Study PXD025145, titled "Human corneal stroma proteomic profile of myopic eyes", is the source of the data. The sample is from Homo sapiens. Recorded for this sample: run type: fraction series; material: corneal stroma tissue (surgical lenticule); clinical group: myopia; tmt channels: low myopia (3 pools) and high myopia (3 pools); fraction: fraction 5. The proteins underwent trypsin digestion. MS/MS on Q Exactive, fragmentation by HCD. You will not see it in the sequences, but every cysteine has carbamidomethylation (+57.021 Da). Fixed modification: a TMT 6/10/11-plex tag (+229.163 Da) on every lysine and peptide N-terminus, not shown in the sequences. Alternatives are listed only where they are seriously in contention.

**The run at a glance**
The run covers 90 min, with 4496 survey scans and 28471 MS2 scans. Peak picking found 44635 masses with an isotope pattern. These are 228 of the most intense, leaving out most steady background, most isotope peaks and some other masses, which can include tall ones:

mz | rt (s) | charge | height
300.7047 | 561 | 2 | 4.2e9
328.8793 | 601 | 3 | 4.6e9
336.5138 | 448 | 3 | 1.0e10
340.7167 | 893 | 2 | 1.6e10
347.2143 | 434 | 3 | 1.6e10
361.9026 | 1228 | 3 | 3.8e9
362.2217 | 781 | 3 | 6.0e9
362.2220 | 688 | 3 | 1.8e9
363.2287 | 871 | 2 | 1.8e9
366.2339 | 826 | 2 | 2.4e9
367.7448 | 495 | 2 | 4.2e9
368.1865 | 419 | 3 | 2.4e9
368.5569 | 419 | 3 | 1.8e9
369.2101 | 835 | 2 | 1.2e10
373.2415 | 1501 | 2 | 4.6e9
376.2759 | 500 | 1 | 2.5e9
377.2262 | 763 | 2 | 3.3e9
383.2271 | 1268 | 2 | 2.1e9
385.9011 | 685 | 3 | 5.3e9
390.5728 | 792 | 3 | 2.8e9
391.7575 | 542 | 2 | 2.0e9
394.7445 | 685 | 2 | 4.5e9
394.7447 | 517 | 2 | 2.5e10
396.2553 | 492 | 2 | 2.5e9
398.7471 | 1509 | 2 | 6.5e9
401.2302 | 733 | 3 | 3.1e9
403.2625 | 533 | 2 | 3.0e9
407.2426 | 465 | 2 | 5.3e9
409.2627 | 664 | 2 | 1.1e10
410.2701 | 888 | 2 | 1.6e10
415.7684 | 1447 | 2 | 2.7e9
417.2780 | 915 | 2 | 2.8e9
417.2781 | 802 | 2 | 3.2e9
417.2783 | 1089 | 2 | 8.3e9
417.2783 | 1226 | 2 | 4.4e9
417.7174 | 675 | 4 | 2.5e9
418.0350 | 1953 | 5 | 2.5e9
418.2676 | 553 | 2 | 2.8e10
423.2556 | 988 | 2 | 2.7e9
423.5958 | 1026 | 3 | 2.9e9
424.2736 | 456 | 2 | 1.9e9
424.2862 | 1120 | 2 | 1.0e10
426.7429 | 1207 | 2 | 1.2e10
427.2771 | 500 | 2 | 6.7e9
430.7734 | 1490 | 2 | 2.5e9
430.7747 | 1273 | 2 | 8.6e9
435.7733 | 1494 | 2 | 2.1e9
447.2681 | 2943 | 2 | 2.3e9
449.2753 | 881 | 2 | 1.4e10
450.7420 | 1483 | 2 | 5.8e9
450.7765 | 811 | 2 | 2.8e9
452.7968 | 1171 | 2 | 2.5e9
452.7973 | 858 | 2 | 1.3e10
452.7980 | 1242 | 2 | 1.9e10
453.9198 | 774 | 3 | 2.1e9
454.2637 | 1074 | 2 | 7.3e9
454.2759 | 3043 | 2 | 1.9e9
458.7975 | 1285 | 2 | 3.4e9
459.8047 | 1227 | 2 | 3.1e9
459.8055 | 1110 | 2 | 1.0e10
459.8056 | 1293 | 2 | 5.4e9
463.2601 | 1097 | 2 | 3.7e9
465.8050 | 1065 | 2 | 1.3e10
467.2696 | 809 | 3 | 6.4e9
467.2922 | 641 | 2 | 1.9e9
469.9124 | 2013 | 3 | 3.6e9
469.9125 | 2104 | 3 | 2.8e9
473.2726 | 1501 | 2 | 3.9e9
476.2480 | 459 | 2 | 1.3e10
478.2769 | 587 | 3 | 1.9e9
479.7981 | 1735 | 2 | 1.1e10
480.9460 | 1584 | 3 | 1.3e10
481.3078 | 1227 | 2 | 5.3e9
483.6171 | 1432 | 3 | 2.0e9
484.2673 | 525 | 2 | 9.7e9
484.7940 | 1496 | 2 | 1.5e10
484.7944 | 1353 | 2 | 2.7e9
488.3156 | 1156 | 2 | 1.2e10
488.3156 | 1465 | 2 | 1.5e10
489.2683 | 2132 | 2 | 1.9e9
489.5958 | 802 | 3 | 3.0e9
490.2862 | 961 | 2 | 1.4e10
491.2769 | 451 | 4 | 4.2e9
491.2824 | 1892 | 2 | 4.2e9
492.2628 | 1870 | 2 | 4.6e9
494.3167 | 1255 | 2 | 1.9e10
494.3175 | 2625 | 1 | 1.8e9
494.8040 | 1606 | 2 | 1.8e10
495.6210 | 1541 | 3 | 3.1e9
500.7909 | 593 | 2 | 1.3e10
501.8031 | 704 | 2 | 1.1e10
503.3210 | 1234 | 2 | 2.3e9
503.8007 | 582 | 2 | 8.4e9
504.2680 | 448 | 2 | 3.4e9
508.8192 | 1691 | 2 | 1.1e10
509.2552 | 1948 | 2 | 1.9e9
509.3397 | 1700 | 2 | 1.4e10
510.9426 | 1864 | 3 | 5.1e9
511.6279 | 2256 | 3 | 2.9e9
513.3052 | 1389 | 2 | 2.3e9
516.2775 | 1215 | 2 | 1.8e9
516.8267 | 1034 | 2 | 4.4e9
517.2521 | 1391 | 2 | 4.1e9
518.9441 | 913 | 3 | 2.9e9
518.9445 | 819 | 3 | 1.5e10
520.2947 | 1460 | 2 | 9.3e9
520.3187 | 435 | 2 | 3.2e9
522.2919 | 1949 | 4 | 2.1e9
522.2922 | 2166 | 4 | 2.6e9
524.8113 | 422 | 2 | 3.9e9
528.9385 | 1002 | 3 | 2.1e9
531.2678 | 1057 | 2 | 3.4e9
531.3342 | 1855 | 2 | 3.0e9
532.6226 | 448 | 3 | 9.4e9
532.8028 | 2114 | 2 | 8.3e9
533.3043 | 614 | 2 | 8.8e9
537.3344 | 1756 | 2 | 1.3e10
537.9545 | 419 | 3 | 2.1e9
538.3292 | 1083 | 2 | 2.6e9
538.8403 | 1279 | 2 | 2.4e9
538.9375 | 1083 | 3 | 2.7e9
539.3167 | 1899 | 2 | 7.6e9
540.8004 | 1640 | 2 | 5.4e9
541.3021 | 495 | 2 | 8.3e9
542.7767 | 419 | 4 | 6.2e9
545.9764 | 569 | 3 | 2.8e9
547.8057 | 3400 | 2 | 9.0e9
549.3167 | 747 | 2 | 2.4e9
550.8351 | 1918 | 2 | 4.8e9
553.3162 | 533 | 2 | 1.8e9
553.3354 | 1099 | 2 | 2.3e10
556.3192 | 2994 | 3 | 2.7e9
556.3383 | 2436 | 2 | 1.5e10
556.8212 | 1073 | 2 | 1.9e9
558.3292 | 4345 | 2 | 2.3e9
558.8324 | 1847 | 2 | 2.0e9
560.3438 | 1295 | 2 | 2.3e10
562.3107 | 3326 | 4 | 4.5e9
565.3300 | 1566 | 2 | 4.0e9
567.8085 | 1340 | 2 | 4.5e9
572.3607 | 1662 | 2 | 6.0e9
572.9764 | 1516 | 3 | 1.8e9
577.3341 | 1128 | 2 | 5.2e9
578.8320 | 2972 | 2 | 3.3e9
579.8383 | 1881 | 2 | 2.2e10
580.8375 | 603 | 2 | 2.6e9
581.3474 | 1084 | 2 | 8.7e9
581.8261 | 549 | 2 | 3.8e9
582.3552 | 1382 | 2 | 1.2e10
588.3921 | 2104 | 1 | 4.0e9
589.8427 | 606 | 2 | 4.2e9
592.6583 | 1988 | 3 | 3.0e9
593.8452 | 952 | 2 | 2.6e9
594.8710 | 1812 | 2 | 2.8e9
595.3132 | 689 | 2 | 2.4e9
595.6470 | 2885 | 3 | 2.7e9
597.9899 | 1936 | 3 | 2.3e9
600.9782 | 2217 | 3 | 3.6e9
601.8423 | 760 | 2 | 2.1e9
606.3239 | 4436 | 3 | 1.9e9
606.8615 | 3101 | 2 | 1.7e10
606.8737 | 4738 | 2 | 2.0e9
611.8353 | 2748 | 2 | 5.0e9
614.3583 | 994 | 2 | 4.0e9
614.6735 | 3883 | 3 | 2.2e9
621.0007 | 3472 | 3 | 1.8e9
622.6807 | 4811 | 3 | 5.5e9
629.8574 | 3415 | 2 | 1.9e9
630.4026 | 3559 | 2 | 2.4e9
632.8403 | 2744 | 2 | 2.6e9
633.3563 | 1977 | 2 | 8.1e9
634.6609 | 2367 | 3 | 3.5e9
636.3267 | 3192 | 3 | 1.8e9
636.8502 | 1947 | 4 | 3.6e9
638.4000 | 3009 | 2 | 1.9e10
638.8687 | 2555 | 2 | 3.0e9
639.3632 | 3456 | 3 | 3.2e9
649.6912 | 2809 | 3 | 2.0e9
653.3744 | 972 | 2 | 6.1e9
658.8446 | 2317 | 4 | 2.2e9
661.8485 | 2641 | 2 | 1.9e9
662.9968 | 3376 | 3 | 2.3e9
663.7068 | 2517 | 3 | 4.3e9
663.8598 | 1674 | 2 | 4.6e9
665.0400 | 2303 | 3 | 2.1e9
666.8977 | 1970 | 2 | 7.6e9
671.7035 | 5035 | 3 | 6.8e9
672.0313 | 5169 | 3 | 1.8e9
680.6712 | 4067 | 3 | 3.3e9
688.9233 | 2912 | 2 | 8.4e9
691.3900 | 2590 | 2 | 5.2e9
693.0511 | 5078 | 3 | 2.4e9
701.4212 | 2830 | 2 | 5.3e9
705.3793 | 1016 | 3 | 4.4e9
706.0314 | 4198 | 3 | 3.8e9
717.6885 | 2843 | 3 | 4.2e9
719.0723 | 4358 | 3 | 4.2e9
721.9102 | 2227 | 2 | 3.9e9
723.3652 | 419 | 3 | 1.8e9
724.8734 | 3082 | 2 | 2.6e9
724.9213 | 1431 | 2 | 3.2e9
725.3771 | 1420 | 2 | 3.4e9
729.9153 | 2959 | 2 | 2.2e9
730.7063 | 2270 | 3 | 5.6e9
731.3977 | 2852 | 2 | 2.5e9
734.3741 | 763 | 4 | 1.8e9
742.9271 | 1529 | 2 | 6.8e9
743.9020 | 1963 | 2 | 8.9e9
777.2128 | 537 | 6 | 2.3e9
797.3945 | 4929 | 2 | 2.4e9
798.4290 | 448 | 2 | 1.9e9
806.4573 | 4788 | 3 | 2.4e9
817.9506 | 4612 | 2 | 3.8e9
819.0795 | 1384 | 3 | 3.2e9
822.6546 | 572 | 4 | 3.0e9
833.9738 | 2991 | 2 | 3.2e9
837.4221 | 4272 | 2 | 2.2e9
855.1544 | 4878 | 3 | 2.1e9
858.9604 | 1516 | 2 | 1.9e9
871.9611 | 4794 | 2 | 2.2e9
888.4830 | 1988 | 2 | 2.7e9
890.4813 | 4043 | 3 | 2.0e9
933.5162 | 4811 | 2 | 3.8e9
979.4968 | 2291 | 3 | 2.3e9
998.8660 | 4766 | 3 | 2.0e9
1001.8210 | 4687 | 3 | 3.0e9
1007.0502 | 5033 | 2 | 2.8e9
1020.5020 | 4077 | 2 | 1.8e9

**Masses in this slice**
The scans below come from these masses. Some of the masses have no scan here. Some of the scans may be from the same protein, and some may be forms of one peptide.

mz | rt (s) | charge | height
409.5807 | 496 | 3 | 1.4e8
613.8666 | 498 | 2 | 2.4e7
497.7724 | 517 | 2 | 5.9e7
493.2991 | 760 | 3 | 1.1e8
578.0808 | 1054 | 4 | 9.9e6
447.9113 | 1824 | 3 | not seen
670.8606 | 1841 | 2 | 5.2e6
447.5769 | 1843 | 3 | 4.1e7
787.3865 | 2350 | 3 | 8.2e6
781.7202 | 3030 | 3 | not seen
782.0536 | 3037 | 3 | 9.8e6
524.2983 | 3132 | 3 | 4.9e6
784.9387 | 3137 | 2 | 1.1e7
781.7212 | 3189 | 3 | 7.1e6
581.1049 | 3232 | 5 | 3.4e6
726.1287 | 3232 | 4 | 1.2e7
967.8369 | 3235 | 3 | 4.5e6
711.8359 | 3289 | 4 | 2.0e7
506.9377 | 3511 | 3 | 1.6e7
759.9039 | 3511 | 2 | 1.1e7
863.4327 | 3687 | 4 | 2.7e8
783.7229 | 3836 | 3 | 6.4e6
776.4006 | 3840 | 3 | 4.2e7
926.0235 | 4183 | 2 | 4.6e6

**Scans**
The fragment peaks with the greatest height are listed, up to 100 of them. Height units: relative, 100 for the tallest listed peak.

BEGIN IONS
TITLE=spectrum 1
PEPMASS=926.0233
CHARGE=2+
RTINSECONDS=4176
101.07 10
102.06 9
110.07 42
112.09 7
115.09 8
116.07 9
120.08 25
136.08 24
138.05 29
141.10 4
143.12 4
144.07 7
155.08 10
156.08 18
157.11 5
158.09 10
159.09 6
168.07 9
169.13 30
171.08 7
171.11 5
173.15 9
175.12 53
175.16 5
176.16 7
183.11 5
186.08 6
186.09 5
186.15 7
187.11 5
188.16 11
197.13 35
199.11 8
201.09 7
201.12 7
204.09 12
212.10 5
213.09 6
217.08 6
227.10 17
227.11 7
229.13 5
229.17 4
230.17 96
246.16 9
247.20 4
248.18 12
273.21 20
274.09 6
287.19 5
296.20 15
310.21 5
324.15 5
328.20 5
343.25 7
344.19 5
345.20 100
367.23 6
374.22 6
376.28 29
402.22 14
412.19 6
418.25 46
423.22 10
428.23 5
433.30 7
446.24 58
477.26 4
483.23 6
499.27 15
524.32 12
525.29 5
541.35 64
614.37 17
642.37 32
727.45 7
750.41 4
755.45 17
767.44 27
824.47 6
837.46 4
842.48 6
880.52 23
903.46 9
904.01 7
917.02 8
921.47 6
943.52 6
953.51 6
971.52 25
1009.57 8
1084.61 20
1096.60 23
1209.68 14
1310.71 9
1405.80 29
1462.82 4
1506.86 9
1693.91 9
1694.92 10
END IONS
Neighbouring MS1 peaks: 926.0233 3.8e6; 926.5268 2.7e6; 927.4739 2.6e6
Fragment ions: {"y1 +R": 175.12, "y2 +A": 246.16, "y5 +PVV": 541.35, "y7 +PE": 767.44, "y8 +L": 880.52, "y9 +E": 1009.57, "y10 +S": 1096.60, "y11 +L": 1209.68, "y13 +PV": 1405.80, "b1 +D": 345.20, "b2 +T": 446.24, "b4 +PV": 642.37, "b5 +L": 755.45, "b6 +S": 842.48, "b7 +E": 971.52, "b8 +L": 1084.61, "b10 +PE": 1310.71, "y1-H2O": 157.11, "y1-NH3": 158.09, "y2-NH3": 229.13, "y3-NH3": 328.20, "y5-NH3": 524.32, "y7-NH3": 750.41, "b2-H2O": 428.23, "b3-H2O": 525.29, "b6-H2O": 824.47, "b7-H2O": 953.51, "a2": 418.25, "a4": 614.37, "a5": 727.45, "a7": 943.52, "parent-H2O++": 917.02, "internal-VA-CO": 143.12, "internal-PV-CO": 169.13, "internal-VA": 171.11, "internal-LS-H2O": 183.11, "internal-PV": 197.13, "internal-TP": 199.11, "internal-LS": 201.12, "internal-SE": 217.08, "internal-PE": 227.10, "internal-PVV": 296.20, "internal-PVL": 310.21, "internal-PEP": 324.15, "internal-PVVA": 367.23, "internal-PEPV": 423.22, "imm(E)": 102.06, "imm(R-NH3)": 112.09, "tag ion": 230.17}
Peptide matches: {"DTPVLSELPEPVVAR": "99%"}

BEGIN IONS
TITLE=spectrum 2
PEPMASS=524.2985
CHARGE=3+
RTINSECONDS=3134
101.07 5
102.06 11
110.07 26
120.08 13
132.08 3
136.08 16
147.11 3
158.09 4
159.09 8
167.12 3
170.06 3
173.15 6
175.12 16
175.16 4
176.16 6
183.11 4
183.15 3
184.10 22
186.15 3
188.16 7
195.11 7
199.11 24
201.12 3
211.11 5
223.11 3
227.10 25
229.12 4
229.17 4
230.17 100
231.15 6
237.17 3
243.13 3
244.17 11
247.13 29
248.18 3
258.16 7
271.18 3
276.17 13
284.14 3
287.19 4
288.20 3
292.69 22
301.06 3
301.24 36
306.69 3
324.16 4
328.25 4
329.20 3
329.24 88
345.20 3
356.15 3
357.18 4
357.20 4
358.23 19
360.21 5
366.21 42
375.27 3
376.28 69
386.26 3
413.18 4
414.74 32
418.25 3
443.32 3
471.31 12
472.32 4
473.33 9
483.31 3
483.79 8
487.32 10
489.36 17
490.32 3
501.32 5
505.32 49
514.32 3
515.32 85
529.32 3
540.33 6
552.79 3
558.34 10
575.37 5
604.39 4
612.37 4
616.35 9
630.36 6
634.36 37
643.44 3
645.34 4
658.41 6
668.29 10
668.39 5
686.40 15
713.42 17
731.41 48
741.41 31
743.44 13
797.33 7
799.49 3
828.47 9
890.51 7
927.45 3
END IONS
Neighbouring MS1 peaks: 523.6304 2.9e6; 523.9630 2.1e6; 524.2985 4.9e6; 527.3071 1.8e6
Fragment ions: {"y1 +K": 376.28, "y2 +E": 505.32, "y3 +E": 634.36, "y4 +P": 731.41, "y4++": 366.21, "y5 +P": 828.47, "y5++": 414.74, "b1 +V": 329.24, "b2 +W": 515.32, "b3 +P": 612.37, "b4 +E": 741.41, "y3-H2O": 616.35, "y4-H2O++": 357.20, "a1": 301.24, "a2": 487.32, "a4": 713.42, "internal-PP-CO": 167.12, "internal-PP": 195.11, "internal-PE-CO": 199.11, "internal-PE": 227.10, "internal-WP": 284.14, "internal-PEP": 324.16, "internal-PEE": 356.15, "internal-WPE": 413.18, "imm(E)": 102.06, "imm(W)": 159.09, "tag ion": 230.17}
Peptide matches: {"VWPEPPEEK isolated at M+2": "99%"}

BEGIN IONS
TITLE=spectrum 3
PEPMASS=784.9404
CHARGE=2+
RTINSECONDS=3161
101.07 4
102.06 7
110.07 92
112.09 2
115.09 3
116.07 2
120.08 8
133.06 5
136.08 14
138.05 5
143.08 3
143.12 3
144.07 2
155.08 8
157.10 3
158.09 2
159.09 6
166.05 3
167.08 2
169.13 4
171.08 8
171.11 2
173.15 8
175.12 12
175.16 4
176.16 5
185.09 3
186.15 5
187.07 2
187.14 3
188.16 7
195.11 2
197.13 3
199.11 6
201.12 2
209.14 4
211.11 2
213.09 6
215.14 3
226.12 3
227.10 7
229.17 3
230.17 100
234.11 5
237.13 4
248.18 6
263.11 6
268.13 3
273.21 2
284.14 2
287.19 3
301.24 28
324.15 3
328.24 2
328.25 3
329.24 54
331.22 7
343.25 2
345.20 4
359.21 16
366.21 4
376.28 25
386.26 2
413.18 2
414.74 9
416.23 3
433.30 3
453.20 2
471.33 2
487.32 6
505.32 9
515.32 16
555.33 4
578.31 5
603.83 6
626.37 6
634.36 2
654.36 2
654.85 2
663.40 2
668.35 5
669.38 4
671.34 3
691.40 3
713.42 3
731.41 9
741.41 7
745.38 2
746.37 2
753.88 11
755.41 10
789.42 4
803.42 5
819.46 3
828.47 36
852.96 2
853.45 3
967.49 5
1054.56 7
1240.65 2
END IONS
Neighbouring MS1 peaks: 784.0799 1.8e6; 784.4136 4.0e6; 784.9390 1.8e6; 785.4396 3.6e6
Fragment ions: {"y1 +K": 376.28, "y2 +E": 505.32, "y3 +E": 634.36, "y4 +P": 731.41, "y4++": 366.21, "y5 +P": 828.47, "y5++": 414.74, "y7 +PE": 1054.56, "y8 +W": 1240.65, "b1 +V": 329.24, "b2 +W": 515.32, "b4 +PE": 741.41, "a1": 301.24, "a2": 487.32, "a4": 713.42, "internal-PEP": 324.15, "internal-WPE": 413.18, "internal-EPPE": 453.20, "imm(E)": 102.06, "imm(W)": 159.09, "tag ion": 230.17}
Peptide matches: {"VWPEPPEEK": "99%"}

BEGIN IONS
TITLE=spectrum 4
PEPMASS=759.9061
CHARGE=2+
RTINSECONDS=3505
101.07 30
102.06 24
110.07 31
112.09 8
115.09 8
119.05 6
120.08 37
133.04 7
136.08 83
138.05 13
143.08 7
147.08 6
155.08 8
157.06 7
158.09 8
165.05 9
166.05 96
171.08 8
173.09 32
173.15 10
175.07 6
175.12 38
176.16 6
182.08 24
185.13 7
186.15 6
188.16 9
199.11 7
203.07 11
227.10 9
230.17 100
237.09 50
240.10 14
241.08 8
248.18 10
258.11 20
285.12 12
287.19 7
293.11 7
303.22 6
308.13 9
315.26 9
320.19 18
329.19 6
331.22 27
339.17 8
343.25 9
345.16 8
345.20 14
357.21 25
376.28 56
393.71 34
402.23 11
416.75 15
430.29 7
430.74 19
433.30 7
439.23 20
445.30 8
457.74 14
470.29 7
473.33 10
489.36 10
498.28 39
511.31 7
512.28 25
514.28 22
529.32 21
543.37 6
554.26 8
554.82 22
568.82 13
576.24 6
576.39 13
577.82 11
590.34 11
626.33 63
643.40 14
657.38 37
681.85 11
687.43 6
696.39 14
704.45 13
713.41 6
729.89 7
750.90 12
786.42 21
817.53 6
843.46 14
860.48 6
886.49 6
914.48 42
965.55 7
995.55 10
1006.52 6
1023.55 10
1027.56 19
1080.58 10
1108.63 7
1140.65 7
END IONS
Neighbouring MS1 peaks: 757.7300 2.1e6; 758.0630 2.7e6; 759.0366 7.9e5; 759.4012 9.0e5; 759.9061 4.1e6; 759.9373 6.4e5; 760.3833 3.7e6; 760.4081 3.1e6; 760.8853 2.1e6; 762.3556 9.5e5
Fragment ions: {"y1 +M(ox)": 166.05, "y2 +A": 237.09, "y3 +A": 308.13, "b1 +T": 331.22, "b3 +PT": 529.32, "b4 +Q": 657.38, "b5 +E": 786.42, "b6 +Q": 914.48, "b7 +L": 1027.56, "b8 +L": 1140.65, "y2-CH4SO": 173.09, "b3-H2O": 511.31, "a1": 303.22, "a6": 886.49, "parent-H2O++": 750.90, "imm(Q)": 101.07, "imm(E)": 102.06, "tag ion": 230.17}
Peptide matches: {"TPTQEQLLAAAM(ox)": "99%"}

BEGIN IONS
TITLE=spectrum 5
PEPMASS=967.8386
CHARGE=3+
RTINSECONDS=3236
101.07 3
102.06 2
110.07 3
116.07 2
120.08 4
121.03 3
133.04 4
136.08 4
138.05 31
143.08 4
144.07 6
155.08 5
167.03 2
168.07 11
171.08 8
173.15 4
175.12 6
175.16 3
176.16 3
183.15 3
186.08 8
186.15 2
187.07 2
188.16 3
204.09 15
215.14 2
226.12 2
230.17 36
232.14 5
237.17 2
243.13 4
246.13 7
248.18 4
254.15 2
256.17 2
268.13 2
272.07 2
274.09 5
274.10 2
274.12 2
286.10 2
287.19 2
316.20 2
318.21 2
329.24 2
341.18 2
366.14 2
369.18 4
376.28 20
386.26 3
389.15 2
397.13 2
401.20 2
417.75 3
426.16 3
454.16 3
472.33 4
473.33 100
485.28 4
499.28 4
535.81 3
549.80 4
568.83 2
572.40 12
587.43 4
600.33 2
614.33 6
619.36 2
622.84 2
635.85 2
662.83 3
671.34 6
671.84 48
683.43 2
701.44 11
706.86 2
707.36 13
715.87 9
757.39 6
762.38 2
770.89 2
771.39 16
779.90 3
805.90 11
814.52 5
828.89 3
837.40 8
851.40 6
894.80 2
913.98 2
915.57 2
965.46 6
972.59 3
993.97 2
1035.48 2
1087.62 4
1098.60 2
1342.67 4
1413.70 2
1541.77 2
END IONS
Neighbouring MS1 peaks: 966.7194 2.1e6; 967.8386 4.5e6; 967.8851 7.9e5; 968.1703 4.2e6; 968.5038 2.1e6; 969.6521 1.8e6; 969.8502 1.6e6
Fragment ions: {"y1 +K": 376.28, "y2 +P": 473.33, "y2++": 237.17, "y3 +V": 572.40, "y4 +E": 701.44, "y5 +I": 814.52, "y6 +T": 915.57, "y7 +G": 972.59, "y8 +D": 1087.62, "b1 +K": 587.43, "b3++ +CS": 417.75, "b4++ +Y": 499.28, "b5 +T": 1098.60, "b5++": 549.80, "b6++ +E": 614.33, "b7 +D": 1342.67, "b7++": 671.84, "b8 +A": 1413.70, "b8++": 707.36, "b9 +Q": 1541.77, "b9++": 771.39, "b10++ +C": 851.40, "b12++ +ID": 965.46, "b13++ +G": 993.97, "y4-H2O": 683.43, "b7-H2O++": 662.83, "b9-H2O++": 762.38, "b14-H2O++": 1035.48, "internal-DA": 187.07, "internal-TI": 215.14, "internal-IE": 243.13, "internal-CI-CO": 246.13, "internal-DGT": 274.10, "internal-CI": 274.12, "internal-CID": 389.15, "internal-GTIE": 401.20, "imm(Q)": 101.07, "imm(E)": 102.06, "imm(C(cam))": 133.04, "imm(Y)": 136.08, "tag ion": 230.17}
Peptide matches: {"KCSYTEDAQCIDGTIEVPK": "99%"}

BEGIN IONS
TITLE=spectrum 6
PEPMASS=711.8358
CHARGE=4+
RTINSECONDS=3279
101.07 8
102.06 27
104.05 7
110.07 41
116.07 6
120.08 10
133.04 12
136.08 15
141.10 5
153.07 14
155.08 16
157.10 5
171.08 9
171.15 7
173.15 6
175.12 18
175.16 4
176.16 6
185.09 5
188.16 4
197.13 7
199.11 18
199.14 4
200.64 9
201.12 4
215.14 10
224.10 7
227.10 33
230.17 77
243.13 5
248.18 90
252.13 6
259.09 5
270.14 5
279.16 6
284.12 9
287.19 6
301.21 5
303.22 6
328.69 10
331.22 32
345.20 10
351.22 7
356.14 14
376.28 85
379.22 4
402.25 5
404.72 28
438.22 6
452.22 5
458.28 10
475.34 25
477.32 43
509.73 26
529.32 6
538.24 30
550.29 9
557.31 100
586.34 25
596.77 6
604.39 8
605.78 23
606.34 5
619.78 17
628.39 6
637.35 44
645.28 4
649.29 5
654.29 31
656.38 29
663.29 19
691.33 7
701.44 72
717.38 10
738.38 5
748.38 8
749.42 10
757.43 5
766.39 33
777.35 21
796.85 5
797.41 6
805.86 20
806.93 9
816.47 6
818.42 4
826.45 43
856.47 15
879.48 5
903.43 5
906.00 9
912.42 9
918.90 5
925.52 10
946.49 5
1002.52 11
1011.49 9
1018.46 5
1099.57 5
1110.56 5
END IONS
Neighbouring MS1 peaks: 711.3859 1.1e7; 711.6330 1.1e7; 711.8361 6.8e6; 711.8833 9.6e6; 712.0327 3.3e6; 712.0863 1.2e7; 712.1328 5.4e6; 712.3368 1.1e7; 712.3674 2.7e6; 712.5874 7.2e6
Fragment ions: {"y1 +K": 376.28, "y2 +T": 477.32, "y3 +C": 637.35, "y4 +E": 766.39, "y5 +I": 879.48, "b1 +A": 301.21, "b2 +T": 402.25, "b4 +FG": 606.34, "b6 +CH": 903.43, "b6++": 452.22, "b7 +D": 1018.46, "b7++": 509.73, "b8++ +G": 538.24, "b9++ +Y": 619.78, "b10++ +S": 663.29, "b12++ +LD": 777.35, "b13++ +G": 805.86, "b15++ +PE": 918.90, "y4-H2O": 748.38, "b10-H2O++": 654.29, "b13-H2O++": 796.85, "internal-GPE": 284.12, "internal-PEE": 356.14, "imm(E)": 102.06, "imm(H)": 110.07, "imm(F)": 120.08, "imm(C(cam))": 133.04, "imm(Y)": 136.08, "tag ion": 230.17}
Peptide matches: {"ATFGCHDGYSLDGPEEIECTK": "99%"}

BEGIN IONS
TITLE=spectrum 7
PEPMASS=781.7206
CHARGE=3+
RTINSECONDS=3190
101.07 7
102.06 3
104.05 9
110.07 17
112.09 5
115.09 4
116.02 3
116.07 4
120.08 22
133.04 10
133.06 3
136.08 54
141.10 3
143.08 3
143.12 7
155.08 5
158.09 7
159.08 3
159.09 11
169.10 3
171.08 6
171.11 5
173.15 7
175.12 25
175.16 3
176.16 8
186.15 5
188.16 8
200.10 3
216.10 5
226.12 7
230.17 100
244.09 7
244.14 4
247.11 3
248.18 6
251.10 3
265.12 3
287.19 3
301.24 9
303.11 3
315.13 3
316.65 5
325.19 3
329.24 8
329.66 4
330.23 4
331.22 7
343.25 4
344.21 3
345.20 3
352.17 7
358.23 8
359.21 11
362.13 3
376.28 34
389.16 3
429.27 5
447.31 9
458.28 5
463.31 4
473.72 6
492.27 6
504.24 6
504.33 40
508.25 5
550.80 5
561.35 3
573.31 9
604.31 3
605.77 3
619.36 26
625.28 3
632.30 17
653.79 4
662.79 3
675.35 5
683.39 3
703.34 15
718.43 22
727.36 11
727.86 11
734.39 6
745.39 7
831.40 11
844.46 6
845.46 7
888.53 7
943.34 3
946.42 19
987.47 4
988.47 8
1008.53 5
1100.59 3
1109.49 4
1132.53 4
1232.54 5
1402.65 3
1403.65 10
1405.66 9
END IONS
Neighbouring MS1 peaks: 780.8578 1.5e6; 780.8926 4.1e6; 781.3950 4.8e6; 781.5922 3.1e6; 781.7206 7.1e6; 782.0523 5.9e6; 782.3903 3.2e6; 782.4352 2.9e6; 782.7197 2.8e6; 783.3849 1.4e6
Fragment ions: {"y1 +K": 376.28, "y2 +A": 447.31, "y3 +G": 504.33, "y4 +N(deam)": 619.36, "y5 +V": 718.43, "y7 +GI": 888.53, "b1 +G": 287.19, "b2 +G": 344.21, "b3 +C": 504.24, "b4 +Q": 632.30, "b5 +A": 703.34, "b6 +Q": 831.40, "b7 +D": 946.42, "b8 +Y": 1109.49, "a4": 604.31, "a5": 675.35, "internal-TGG": 216.10, "internal-N(deam)GA": 244.09, "internal-GGMG": 303.11, "internal-AQD": 315.13, "imm(Q)": 101.07, "imm(M)": 104.05, "imm(C(cam))": 133.04, "imm(Y)": 136.08, "tag ion": 230.17}
Peptide matches: {"GGCQAQDYTGGMGIVN(deam)GAK": "99%"}

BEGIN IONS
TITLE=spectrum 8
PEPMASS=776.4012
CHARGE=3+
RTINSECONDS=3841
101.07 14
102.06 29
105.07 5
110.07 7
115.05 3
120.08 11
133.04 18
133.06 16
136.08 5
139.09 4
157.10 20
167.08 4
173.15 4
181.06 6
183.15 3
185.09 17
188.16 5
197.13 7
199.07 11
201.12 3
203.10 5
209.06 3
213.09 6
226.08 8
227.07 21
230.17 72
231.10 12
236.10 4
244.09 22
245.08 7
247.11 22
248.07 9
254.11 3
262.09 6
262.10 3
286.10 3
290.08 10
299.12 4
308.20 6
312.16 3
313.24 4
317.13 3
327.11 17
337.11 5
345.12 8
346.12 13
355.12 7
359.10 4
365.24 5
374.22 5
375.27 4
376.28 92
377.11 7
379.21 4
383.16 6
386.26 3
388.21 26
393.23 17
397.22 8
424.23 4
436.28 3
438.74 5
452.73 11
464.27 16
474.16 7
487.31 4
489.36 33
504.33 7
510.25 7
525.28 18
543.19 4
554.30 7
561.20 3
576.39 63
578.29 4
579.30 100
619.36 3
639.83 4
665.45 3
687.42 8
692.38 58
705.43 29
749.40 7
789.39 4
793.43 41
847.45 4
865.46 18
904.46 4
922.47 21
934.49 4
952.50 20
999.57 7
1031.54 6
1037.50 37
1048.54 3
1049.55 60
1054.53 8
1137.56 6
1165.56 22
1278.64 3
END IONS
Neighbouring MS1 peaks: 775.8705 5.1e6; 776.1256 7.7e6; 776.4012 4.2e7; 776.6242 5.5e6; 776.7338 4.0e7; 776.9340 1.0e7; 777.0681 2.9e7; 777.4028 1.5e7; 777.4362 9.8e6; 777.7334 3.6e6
Fragment ions: {"y1 +K": 376.28, "y2 +L": 489.36, "y3 +S": 576.39, "y4 +E": 705.43, "y5 +C": 865.46, "y6 +S": 952.50, "y7 +P": 1049.55, "y7++": 525.28, "b1 +Y": 393.23, "b2 +A": 464.27, "b3 +D": 579.30, "b4 +L": 692.38, "b5 +T": 793.43, "b6 +E": 922.47, "b7 +D": 1037.50, "b8 +Q": 1165.56, "b9 +L": 1278.64, "y4-H2O": 687.42, "y5-H2O": 847.45, "y5-H2O++": 424.23, "y6-H2O": 934.49, "y7-H2O": 1031.54, "b6-H2O": 904.46, "a1": 365.24, "a2": 436.28, "a8": 1137.56, "internal-PS-CO": 157.10, "internal-PS-H2O": 167.08, "internal-PS": 185.09, "internal-SL": 201.12, "internal-TE-CO": 203.10, "internal-TE-H2O": 213.09, "internal-ED-H2O": 227.07, "internal-TE": 231.10, "internal-DQ": 244.09, "internal-ED": 245.08, "internal-SC": 248.07, "internal-CE-CO": 262.09, "internal-CE": 290.08, "internal-PSC-H2O": 327.11, "internal-PSC": 345.12, "internal-TED": 346.12, "internal-SCE-H2O": 359.10, "internal-SCE": 377.11, "internal-PSCE": 474.16, "internal-PSCES": 561.20, "imm(Q)": 101.07, "imm(E)": 102.06, "imm(C(cam))": 133.04, "imm(Y)": 136.08, "tag ion": 230.17}
Peptide matches: {"YADLTEDQLPSCESLK": "99%"}

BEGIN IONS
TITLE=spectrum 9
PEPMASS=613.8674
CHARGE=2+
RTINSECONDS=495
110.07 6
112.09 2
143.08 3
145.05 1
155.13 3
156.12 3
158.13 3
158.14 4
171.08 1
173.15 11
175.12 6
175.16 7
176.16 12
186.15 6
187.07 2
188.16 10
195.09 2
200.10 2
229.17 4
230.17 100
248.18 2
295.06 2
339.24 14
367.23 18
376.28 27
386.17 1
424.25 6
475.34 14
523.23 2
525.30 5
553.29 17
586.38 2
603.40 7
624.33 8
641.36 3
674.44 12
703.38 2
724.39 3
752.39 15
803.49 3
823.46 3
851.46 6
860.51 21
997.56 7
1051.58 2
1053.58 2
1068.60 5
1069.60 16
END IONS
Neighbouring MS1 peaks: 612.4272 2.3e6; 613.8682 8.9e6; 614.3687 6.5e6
Fragment ions: {"y1 +K": 376.28, "y2 +V": 475.34, "y3 +Q": 603.40, "y4 +A": 674.44, "y5 +E": 803.49, "y6 +G": 860.51, "b1 +H": 367.23, "b2 +G": 424.25, "b3 +E": 553.29, "b4 +A": 624.33, "b5 +Q": 752.39, "b6 +V": 851.46, "y3-NH3": 586.38, "a1": 339.24, "a3": 525.30, "a5": 724.39, "a6": 823.46, "internal-GE": 187.07, "internal-AQ": 200.10, "internal-GEAQ": 386.17, "imm(H)": 110.07, "tag ion": 230.17}
Peptide matches: {"HGEAQVK": "99%"}

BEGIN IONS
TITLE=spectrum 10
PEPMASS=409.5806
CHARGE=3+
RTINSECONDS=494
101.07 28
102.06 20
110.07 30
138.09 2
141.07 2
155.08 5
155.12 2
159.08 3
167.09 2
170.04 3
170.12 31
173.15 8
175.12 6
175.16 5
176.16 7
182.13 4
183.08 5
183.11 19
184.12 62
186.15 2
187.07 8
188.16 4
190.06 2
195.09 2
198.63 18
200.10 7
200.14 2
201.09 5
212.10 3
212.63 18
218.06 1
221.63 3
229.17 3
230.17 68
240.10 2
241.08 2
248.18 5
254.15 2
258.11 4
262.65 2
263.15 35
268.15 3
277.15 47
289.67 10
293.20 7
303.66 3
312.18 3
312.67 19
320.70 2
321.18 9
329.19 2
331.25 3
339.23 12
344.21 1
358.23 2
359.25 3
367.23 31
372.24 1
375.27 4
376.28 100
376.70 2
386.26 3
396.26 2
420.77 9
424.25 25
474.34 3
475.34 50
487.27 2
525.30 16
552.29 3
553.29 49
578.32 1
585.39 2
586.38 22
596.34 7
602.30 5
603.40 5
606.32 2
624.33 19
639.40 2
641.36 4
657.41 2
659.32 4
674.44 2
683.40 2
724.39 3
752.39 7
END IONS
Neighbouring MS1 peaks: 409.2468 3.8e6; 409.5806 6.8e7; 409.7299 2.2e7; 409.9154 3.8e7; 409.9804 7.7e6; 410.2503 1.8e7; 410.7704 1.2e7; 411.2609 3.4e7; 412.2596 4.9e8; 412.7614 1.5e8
The same neutral mass as scan 9, in a different charge state and at about the same time. Shared peaks include that scan's b2, b3, b4, b5, y1, y2, y3 and y4.
Fragment ions: {"y1 +K": 376.28, "y2 +V": 475.34, "y3 +Q": 603.40, "y4 +A": 674.44, "b1 +H": 367.23, "b1++": 184.12, "b2 +G": 424.25, "b2++": 212.63, "b3 +E": 553.29, "b3++": 277.15, "b4 +A": 624.33, "b4++": 312.67, "b5 +Q": 752.39, "b5++": 376.70, "y1-NH3": 359.25, "y3-H2O": 585.39, "y3-NH3": 586.38, "y4-NH3": 657.41, "b3-H2O++": 268.15, "b4-H2O": 606.32, "b4-H2O++": 303.66, "a1": 339.23, "a2": 396.26, "a3": 525.30, "a4": 596.34, "a5": 724.39, "internal-GE-CO": 159.08, "internal-EA-H2O": 183.08, "internal-GE": 187.07, "internal-AQ": 200.10, "internal-EA": 201.09, "internal-GEA-H2O": 240.10, "internal-GEA": 258.11, "imm(Q)": 101.07, "imm(E)": 102.06, "imm(H)": 110.07, "tag ion": 230.17}
Peptide matches: {"HGEAQVK": "99%"}

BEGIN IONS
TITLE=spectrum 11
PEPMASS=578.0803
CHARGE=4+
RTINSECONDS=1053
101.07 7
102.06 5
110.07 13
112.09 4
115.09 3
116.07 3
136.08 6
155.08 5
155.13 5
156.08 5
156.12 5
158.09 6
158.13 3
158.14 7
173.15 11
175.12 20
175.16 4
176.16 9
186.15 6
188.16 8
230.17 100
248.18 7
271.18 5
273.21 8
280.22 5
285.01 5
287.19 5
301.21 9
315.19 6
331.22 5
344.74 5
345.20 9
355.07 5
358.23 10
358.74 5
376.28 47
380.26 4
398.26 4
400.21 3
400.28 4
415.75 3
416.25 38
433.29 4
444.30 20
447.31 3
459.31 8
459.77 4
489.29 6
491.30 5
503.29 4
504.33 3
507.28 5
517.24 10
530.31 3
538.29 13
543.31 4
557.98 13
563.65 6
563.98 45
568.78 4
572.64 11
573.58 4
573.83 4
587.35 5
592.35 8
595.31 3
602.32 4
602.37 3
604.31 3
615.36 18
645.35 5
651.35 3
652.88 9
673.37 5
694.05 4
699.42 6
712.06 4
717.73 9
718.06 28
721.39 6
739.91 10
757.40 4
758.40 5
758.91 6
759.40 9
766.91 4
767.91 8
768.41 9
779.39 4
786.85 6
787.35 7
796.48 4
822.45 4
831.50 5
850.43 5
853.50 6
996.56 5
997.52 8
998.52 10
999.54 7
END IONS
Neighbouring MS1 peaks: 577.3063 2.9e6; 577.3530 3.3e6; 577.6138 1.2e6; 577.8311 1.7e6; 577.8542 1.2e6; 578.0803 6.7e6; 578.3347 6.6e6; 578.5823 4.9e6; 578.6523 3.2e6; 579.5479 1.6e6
Fragment ions: {"y1 +K": 376.28, "y2 +D": 491.30, "y3 +T": 592.35, "y4 +E": 721.39, "y5 +E": 850.43, "y7++ +PK": 652.88, "y9++ +SS": 739.91, "b2++ +KE": 358.74, "b3 +D": 831.50, "b3++": 416.25, "b4++ +S": 459.77, "b5++ +S": 503.29, "b8+++ +PKE": 530.31, "b11+++ +ETD": 645.35, "parent-H2O++++": 573.58, "parent-NH3++++": 573.83, "imm(E)": 102.06, "tag ion": 230.17}
Peptide matches: {"KEDSSPKEETDK": "99%"}

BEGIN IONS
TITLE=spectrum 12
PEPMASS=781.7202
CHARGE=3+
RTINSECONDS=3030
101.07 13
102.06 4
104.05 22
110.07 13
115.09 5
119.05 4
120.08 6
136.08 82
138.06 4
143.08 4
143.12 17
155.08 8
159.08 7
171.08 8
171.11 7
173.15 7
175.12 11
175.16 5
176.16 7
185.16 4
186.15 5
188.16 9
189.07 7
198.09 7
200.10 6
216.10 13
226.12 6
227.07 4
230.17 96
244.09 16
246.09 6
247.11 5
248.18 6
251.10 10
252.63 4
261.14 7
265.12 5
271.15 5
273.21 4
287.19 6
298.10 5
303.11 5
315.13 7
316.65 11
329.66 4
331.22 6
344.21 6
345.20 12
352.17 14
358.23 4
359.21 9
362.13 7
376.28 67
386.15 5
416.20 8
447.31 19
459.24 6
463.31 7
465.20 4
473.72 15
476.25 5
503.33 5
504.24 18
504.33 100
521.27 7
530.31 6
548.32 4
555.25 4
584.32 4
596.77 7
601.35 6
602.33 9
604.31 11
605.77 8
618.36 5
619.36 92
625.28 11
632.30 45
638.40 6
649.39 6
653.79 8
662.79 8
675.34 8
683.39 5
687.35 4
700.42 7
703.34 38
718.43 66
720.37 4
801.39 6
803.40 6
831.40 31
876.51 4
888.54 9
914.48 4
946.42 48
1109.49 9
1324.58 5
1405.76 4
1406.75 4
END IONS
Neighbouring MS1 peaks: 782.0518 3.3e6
The same precursor as scan 7, but 3 min earlier. Recurring here: that scan's b7, b8, y1, y2, y3, y4, y5 and y7.
Fragment ions: {"y1 +K": 376.28, "y2 +A": 447.31, "y3 +G": 504.33, "y4 +N(deam)": 619.36, "y5 +V": 718.43, "y7 +GI": 888.54, "b1 +G": 287.19, "b2 +G": 344.21, "b3 +C": 504.24, "b4 +Q": 632.30, "b5 +A": 703.34, "b6 +Q": 831.40, "b7 +D": 946.42, "b8 +Y": 1109.49, "b11 +TGG": 1324.58, "y4-H2O": 601.35, "y4-NH3": 602.33, "a3": 476.25, "a4": 604.31, "a5": 675.34, "a6": 803.40, "internal-GI-CO": 143.12, "internal-TG": 159.08, "internal-GI": 171.11, "internal-GM": 189.07, "internal-TGG-H2O": 198.09, "internal-QA": 200.10, "internal-TGG": 216.10, "internal-QD": 244.09, "internal-GGM": 246.09, "internal-YT-H2O": 247.11, "internal-YT": 265.12, "internal-GGMG": 303.11, "internal-AQD": 315.13, "imm(Q)": 101.07, "imm(M)": 104.05, "imm(Y)": 136.08, "tag ion": 230.17}
Peptide matches: {"GGCQAQDYTGGMGIVN(deam)GAK": "99%"}

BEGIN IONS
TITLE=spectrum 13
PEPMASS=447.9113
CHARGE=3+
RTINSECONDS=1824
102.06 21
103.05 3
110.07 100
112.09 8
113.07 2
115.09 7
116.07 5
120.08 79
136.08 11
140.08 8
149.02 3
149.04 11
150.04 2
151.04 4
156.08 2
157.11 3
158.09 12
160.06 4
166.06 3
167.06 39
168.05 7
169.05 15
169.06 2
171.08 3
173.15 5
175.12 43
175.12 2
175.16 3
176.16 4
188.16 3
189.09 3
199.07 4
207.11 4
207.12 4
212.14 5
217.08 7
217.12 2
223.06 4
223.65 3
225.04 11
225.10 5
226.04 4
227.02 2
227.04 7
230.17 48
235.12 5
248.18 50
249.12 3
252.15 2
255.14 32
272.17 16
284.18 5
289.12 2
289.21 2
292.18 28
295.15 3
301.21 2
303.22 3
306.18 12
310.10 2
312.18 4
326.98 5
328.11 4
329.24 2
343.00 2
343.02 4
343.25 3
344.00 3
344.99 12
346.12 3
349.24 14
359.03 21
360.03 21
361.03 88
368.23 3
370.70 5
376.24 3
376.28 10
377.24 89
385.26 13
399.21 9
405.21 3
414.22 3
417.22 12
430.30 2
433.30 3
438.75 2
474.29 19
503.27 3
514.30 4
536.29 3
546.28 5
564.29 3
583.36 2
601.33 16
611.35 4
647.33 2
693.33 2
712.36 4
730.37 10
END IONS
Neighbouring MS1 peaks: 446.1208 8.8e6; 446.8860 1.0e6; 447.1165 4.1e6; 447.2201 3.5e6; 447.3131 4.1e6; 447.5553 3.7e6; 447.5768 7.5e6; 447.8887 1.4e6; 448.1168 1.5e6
Fragment ions: {"y1 +R": 175.12, "y2 +P": 272.17, "y3 +L": 385.26, "y4 +E": 514.30, "y5 +S": 601.33, "y6 +E": 730.37, "b1 +F": 377.24, "b2 +P": 474.29, "b3 +H": 611.35, "b3++": 306.18, "b4++ +E": 370.70, "b5++ +S": 414.22, "y1-H2O": 157.11, "y1-NH3": 158.09, "y2-NH3": 255.14, "y3-NH3": 368.23, "y6-H2O": 712.36, "b5-H2O++": 405.21, "a1": 349.24, "a3": 583.36, "internal-ES-CO": 189.09, "internal-ES-H2O": 199.07, "internal-PH-CO": 207.12, "internal-ES": 217.08, "internal-PH": 235.12, "internal-ESE-H2O": 328.11, "internal-ESE": 346.12, "imm(E)": 102.06, "imm(H)": 110.07, "imm(R-NH3)": 112.09, "imm(F)": 120.08, "tag ion": 230.17}
Peptide matches: {"FPHESELPR isolated at M+1": "99%"}

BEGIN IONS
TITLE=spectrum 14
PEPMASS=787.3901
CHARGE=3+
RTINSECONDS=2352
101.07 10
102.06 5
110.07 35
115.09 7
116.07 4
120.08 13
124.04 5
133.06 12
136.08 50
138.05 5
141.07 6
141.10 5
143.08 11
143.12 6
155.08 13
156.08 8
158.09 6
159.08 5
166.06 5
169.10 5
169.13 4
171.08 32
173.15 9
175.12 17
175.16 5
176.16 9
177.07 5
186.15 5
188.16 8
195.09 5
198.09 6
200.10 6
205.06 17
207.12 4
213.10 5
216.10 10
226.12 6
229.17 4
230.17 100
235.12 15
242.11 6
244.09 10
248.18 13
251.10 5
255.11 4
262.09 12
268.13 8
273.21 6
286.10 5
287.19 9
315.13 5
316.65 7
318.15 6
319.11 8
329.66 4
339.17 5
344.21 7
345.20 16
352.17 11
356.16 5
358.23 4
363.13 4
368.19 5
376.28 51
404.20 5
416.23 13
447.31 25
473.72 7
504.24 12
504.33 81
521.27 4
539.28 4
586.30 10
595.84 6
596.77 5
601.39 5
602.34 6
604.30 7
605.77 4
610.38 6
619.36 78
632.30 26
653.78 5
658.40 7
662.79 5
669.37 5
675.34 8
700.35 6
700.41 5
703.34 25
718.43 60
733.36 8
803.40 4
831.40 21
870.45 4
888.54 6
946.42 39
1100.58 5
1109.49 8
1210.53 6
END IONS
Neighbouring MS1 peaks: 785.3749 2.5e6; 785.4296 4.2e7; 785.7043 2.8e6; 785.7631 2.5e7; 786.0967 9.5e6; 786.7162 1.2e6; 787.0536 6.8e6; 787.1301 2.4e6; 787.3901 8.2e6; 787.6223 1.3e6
Fragment ions: {"y1 +K": 376.28, "y2 +A": 447.31, "y3 +G": 504.33, "y4 +N(deam)": 619.36, "y5 +V": 718.43, "y7 +GI": 888.54, "b1 +G": 287.19, "b2 +G": 344.21, "b3 +C": 504.24, "b4 +Q": 632.30, "b5 +A": 703.34, "b6 +Q": 831.40, "b7 +D": 946.42, "b8 +Y": 1109.49, "b9 +T": 1210.53, "y4-NH3": 602.34, "a4": 604.30, "a5": 675.34, "a6": 803.40, "internal-TG-H2O": 141.07, "internal-TG": 159.08, "internal-GM(ox)-CO": 177.07, "internal-TGG-H2O": 198.09, "internal-QA": 200.10, "internal-GM(ox)": 205.06, "internal-TGG": 216.10, "internal-QD": 244.09, "internal-GGM(ox)": 262.09, "internal-AQD": 315.13, "internal-M(ox)GI": 318.15, "internal-GGM(ox)G": 319.11, "internal-TGGM(ox)": 363.13, "imm(Q)": 101.07, "imm(Y)": 136.08, "tag ion": 230.17}
Peptide matches: {"GGCQAQDYTGGM(ox)GIVN(deam)GAK isolated at M+1": "90%"}

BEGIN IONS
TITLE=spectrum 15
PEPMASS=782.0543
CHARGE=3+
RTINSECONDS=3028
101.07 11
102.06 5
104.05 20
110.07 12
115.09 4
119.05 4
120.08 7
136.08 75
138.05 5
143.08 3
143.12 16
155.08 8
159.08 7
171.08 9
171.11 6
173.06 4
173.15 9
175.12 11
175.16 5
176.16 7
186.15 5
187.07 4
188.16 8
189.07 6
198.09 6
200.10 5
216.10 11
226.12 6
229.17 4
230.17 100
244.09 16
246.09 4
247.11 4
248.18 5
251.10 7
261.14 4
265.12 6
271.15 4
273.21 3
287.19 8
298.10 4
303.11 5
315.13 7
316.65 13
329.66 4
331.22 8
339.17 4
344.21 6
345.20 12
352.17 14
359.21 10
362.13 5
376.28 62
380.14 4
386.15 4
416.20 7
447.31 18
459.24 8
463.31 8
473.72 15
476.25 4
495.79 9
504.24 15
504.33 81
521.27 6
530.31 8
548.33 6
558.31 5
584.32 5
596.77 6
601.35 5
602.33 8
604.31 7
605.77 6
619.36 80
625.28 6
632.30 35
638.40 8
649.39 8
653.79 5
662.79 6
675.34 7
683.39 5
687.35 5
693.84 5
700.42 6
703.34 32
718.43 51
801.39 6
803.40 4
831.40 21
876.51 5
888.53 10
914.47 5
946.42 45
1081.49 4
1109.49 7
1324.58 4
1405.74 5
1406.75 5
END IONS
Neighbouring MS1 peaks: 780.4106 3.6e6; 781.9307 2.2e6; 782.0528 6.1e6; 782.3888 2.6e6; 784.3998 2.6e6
Fragment ions: {"y1 +K": 376.28, "y2 +A": 447.31, "y3 +G": 504.33, "y4 +N(deam)": 619.36, "y5 +V": 718.43, "y7 +GI": 888.53, "b1 +G": 287.19, "b2 +G": 344.21, "b3 +C": 504.24, "b4 +Q": 632.30, "b5 +A": 703.34, "b6 +Q": 831.40, "b7 +D": 946.42, "b8 +Y": 1109.49, "b11 +TGG": 1324.58, "y4-H2O": 601.35, "y4-NH3": 602.33, "a3": 476.25, "a4": 604.31, "a5": 675.34, "a6": 803.40, "a8": 1081.49, "internal-GI-CO": 143.12, "internal-TG": 159.08, "internal-GI": 171.11, "internal-N(deam)G": 173.06, "internal-GM": 189.07, "internal-TGG-H2O": 198.09, "internal-QA": 200.10, "internal-TGG": 216.10, "internal-QD": 244.09, "internal-GGM": 246.09, "internal-YT-H2O": 247.11, "internal-YT": 265.12, "internal-GGMG": 303.11, "internal-AQD": 315.13, "internal-DYT-H2O": 362.13, "internal-DYT": 380.14, "imm(Q)": 101.07, "imm(M)": 104.05, "imm(Y)": 136.08, "tag ion": 230.17}
Peptide matches: {"GGCQAQDYTGGMGIVN(deam)GAK isolated at M+1": "90%"}

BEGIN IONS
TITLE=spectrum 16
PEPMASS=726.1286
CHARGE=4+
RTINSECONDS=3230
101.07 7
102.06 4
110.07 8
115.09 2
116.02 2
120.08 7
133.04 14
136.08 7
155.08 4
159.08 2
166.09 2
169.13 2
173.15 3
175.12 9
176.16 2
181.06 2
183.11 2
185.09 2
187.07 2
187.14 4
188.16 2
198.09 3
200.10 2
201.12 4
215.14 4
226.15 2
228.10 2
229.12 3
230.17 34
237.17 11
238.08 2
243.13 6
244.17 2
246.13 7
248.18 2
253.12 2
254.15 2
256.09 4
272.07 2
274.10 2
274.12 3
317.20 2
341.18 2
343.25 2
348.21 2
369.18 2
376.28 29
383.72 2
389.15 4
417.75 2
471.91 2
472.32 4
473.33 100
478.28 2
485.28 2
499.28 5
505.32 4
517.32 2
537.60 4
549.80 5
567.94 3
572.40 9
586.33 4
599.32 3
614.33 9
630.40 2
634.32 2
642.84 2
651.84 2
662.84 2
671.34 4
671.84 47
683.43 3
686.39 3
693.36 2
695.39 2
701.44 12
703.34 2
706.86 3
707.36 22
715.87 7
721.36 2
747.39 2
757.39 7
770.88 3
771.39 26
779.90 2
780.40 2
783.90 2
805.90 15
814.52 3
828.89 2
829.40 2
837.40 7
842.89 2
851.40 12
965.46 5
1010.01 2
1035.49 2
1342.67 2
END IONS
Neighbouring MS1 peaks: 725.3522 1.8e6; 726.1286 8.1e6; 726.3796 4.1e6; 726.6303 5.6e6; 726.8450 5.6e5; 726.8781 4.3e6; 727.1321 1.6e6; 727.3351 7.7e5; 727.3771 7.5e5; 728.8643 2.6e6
The same neutral mass as scan 5, in a different charge state and at about the same time. Shared peaks include that scan's b10++, b12++, y1, y2, y2++, y3, y4 and y5.
Fragment ions: {"y1 +K": 376.28, "y2 +P": 473.33, "y2++": 237.17, "y3 +V": 572.40, "y4 +E": 701.44, "y5 +I": 814.52, "b3++ +KCS": 417.75, "b4++ +Y": 499.28, "b5++ +T": 549.80, "b6++ +E": 614.33, "b7 +D": 1342.67, "b7++": 671.84, "b8++ +A": 707.36, "b9++ +Q": 771.39, "b10++ +C": 851.40, "b12++ +ID": 965.46, "y4-H2O": 683.43, "b7-H2O++": 662.84, "b10-NH3++": 842.89, "b14-H2O++": 1035.49, "internal-GT": 159.08, "internal-DA": 187.07, "internal-TI-CO": 187.14, "internal-AQ": 200.10, "internal-ID-CO": 201.12, "internal-TI": 215.14, "internal-ID": 229.12, "internal-IE": 243.13, "internal-CI-CO": 246.13, "internal-DGT-H2O": 256.09, "internal-DGT": 274.10, "internal-CI": 274.12, "internal-CID": 389.15, "imm(Q)": 101.07, "imm(E)": 102.06, "imm(C(cam))": 133.04, "imm(Y)": 136.08, "tag ion": 230.17}
Peptide matches: {"KCSYTEDAQCIDGTIEVPK": "99%"}

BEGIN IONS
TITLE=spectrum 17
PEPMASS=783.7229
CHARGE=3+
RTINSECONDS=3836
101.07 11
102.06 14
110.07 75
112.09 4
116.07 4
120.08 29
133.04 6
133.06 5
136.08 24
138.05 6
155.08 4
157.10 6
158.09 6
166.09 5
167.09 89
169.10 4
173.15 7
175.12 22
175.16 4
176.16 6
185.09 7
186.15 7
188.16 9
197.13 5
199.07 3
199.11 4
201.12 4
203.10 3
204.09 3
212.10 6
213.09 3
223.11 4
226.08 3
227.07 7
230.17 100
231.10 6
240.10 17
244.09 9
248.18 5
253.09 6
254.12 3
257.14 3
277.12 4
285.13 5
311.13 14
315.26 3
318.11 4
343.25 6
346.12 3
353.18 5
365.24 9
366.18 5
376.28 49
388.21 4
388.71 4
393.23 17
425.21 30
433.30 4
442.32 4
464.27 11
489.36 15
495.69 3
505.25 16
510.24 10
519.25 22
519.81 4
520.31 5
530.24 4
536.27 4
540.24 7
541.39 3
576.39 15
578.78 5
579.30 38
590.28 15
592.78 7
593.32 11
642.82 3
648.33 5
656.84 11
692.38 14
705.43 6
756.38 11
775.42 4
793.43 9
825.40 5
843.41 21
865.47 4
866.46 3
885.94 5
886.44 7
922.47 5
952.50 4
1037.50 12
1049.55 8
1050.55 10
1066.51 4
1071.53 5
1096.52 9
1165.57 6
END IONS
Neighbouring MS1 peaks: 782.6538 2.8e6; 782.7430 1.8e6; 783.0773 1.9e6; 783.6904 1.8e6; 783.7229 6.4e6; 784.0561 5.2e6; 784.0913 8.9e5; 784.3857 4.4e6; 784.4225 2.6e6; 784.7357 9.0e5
Fragment ions: no assignments
Peptide matches: no reliable match

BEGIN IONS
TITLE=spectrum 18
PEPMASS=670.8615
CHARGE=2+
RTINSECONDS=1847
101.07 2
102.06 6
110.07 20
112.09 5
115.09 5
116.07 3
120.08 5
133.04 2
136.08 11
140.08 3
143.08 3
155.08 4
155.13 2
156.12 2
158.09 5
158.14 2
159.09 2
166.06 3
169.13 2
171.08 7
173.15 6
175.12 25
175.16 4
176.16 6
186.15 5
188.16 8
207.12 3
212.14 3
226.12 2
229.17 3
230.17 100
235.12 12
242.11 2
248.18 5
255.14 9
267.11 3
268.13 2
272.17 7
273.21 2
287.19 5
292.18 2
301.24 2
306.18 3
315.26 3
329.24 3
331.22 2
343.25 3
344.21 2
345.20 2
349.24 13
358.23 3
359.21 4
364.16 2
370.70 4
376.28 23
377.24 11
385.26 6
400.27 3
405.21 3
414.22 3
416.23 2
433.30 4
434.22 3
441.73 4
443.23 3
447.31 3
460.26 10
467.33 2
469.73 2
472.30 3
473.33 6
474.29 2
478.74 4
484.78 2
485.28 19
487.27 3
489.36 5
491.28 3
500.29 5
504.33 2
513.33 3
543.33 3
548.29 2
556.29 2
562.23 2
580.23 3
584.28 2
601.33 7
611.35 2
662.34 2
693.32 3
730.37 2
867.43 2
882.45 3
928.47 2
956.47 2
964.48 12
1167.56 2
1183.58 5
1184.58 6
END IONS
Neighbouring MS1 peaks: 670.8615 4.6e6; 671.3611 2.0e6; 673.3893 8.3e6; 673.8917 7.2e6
Fragment ions: {"y1 +R": 175.12, "y2 +P": 272.17, "y3 +L": 385.26, "y5 +SE": 601.33, "y6 +E": 730.37, "y7 +H": 867.43, "y7++": 434.22, "y8 +P": 964.48, "b1 +F": 377.24, "b2 +P": 474.29, "b3 +H": 611.35, "b4++ +E": 370.70, "b5++ +S": 414.22, "b6 +E": 956.47, "b6++": 478.74, "y1-NH3": 158.09, "y2-NH3": 255.14, "b5-H2O++": 405.21, "b6-H2O++": 469.73, "a1": 349.24, "a6": 928.47, "internal-PHE": 364.16, "internal-PHESE": 580.23, "internal-PHESEL": 693.32, "imm(E)": 102.06, "imm(H)": 110.07, "imm(R-NH3)": 112.09, "imm(F)": 120.08, "tag ion": 230.17}
Peptide matches: {"FPHESELPR": "99%"}

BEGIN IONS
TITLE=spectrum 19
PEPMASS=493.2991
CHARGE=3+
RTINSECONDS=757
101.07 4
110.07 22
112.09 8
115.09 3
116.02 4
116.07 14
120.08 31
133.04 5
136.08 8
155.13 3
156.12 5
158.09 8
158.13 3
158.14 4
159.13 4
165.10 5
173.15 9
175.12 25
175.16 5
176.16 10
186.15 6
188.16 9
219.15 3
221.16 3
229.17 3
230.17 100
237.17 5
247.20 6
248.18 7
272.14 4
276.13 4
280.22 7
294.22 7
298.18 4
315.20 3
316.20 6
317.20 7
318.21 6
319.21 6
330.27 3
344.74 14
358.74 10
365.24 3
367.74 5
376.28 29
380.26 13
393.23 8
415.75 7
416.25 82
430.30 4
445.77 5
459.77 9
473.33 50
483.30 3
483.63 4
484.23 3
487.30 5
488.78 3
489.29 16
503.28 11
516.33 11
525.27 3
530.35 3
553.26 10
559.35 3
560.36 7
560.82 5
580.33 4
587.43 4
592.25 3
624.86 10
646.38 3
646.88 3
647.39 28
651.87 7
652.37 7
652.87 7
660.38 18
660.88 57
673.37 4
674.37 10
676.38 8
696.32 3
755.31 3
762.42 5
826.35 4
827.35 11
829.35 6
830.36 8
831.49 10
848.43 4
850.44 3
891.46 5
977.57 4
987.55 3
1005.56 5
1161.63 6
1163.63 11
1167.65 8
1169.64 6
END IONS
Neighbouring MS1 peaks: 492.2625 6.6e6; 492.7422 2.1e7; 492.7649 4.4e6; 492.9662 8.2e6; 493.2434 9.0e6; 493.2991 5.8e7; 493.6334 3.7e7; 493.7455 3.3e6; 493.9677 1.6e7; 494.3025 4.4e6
Relative to scan 11, the neutral mass is about 831.42 Da lighter. Shared peaks include that scan's b2++, b3, b3++, b4++, b5++ and y1. Shifted by that mass, divided by the ion's charge: that scan's y7++ to 237.17 (y2++ here).
Fragment ions: {"y1 +K": 376.28, "y2 +P": 473.33, "y2++": 237.17, "y3 +S": 560.36, "y4 +S": 647.39, "y5 +D": 762.42, "y6 +E": 891.46, "b1 +K": 587.43, "b1++": 294.22, "b2++ +E": 358.74, "b3 +D": 831.49, "b3++": 416.25, "b4++ +S": 459.77, "b5 +S": 1005.56, "b5++": 503.28, "b5-H2O": 987.55, "a5": 977.57, "parent-H2O+++": 487.30, "tag ion": 230.17}
Peptide matches: {"KEDSSPK": "99%"}

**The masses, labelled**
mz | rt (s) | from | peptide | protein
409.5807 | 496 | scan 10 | HGEAQVK | PGAM1 (or a close relative)
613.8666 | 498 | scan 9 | HGEAQVK | PGAM1 (or a close relative)
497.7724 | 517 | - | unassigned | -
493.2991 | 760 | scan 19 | KEDSSPK | AEBP1
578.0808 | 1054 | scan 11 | KEDSSPKEETDK | AEBP1
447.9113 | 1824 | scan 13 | FPHESELPR isolated at M+1 | AEBP1
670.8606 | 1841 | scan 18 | FPHESELPR | AEBP1
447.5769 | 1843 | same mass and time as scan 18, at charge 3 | FPHESELPR | AEBP1
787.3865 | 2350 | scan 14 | GGCQAQDYTGGM(ox)GIVN(deam)GAK isolated at M+1 | AEBP1
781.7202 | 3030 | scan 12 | GGCQAQDYTGGMGIVN(deam)GAK | AEBP1
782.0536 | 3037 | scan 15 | GGCQAQDYTGGMGIVN(deam)GAK isolated at M+1 | AEBP1
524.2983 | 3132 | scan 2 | VWPEPPEEK isolated at M+2 | AEBP1
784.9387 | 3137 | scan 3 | VWPEPPEEK | AEBP1
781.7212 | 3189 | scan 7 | GGCQAQDYTGGMGIVN(deam)GAK | AEBP1
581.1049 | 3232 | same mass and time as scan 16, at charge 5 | KCSYTEDAQCIDGTIEVPK | APOH
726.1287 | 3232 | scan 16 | KCSYTEDAQCIDGTIEVPK | APOH
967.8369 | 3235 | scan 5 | KCSYTEDAQCIDGTIEVPK | APOH
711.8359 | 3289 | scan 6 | ATFGCHDGYSLDGPEEIECTK | APOH
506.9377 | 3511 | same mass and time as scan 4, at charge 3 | TPTQEQLLAAAM(ox) | AEBP1
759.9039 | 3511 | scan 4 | TPTQEQLLAAAM(ox) | AEBP1
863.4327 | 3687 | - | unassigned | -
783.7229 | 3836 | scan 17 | unassigned | -
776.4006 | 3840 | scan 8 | YADLTEDQLPSCESLK | PGAM1
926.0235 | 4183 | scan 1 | DTPVLSELPEPVVAR | AEBP1

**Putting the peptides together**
- Scans 1, 2, 3, 4, 7, 11, 12, 13, 14, 15, 18 and 19: 7 peptides of Adipocyte enhancer-binding protein 1 (AEBP1, Q8IUX7). These scans cover residues 269-277, 344-355, 504-518, 778-789, 832-850 and 880-888 of its 1158 residues.
- Scans 5, 6 and 16: 2 peptides of Beta-2-glycoprotein 1 (APOH, P02749). These scans cover residues 230-250 and 306-324 of its 345 residues.
- Scans 8, 9 and 10: 2 peptides of Phosphoglycerate mutase 1 (PGAM1, P18669). These scans cover residues 107-113 and 142-157 of its 254 residues. 1 of the peptides could also come from a close relative.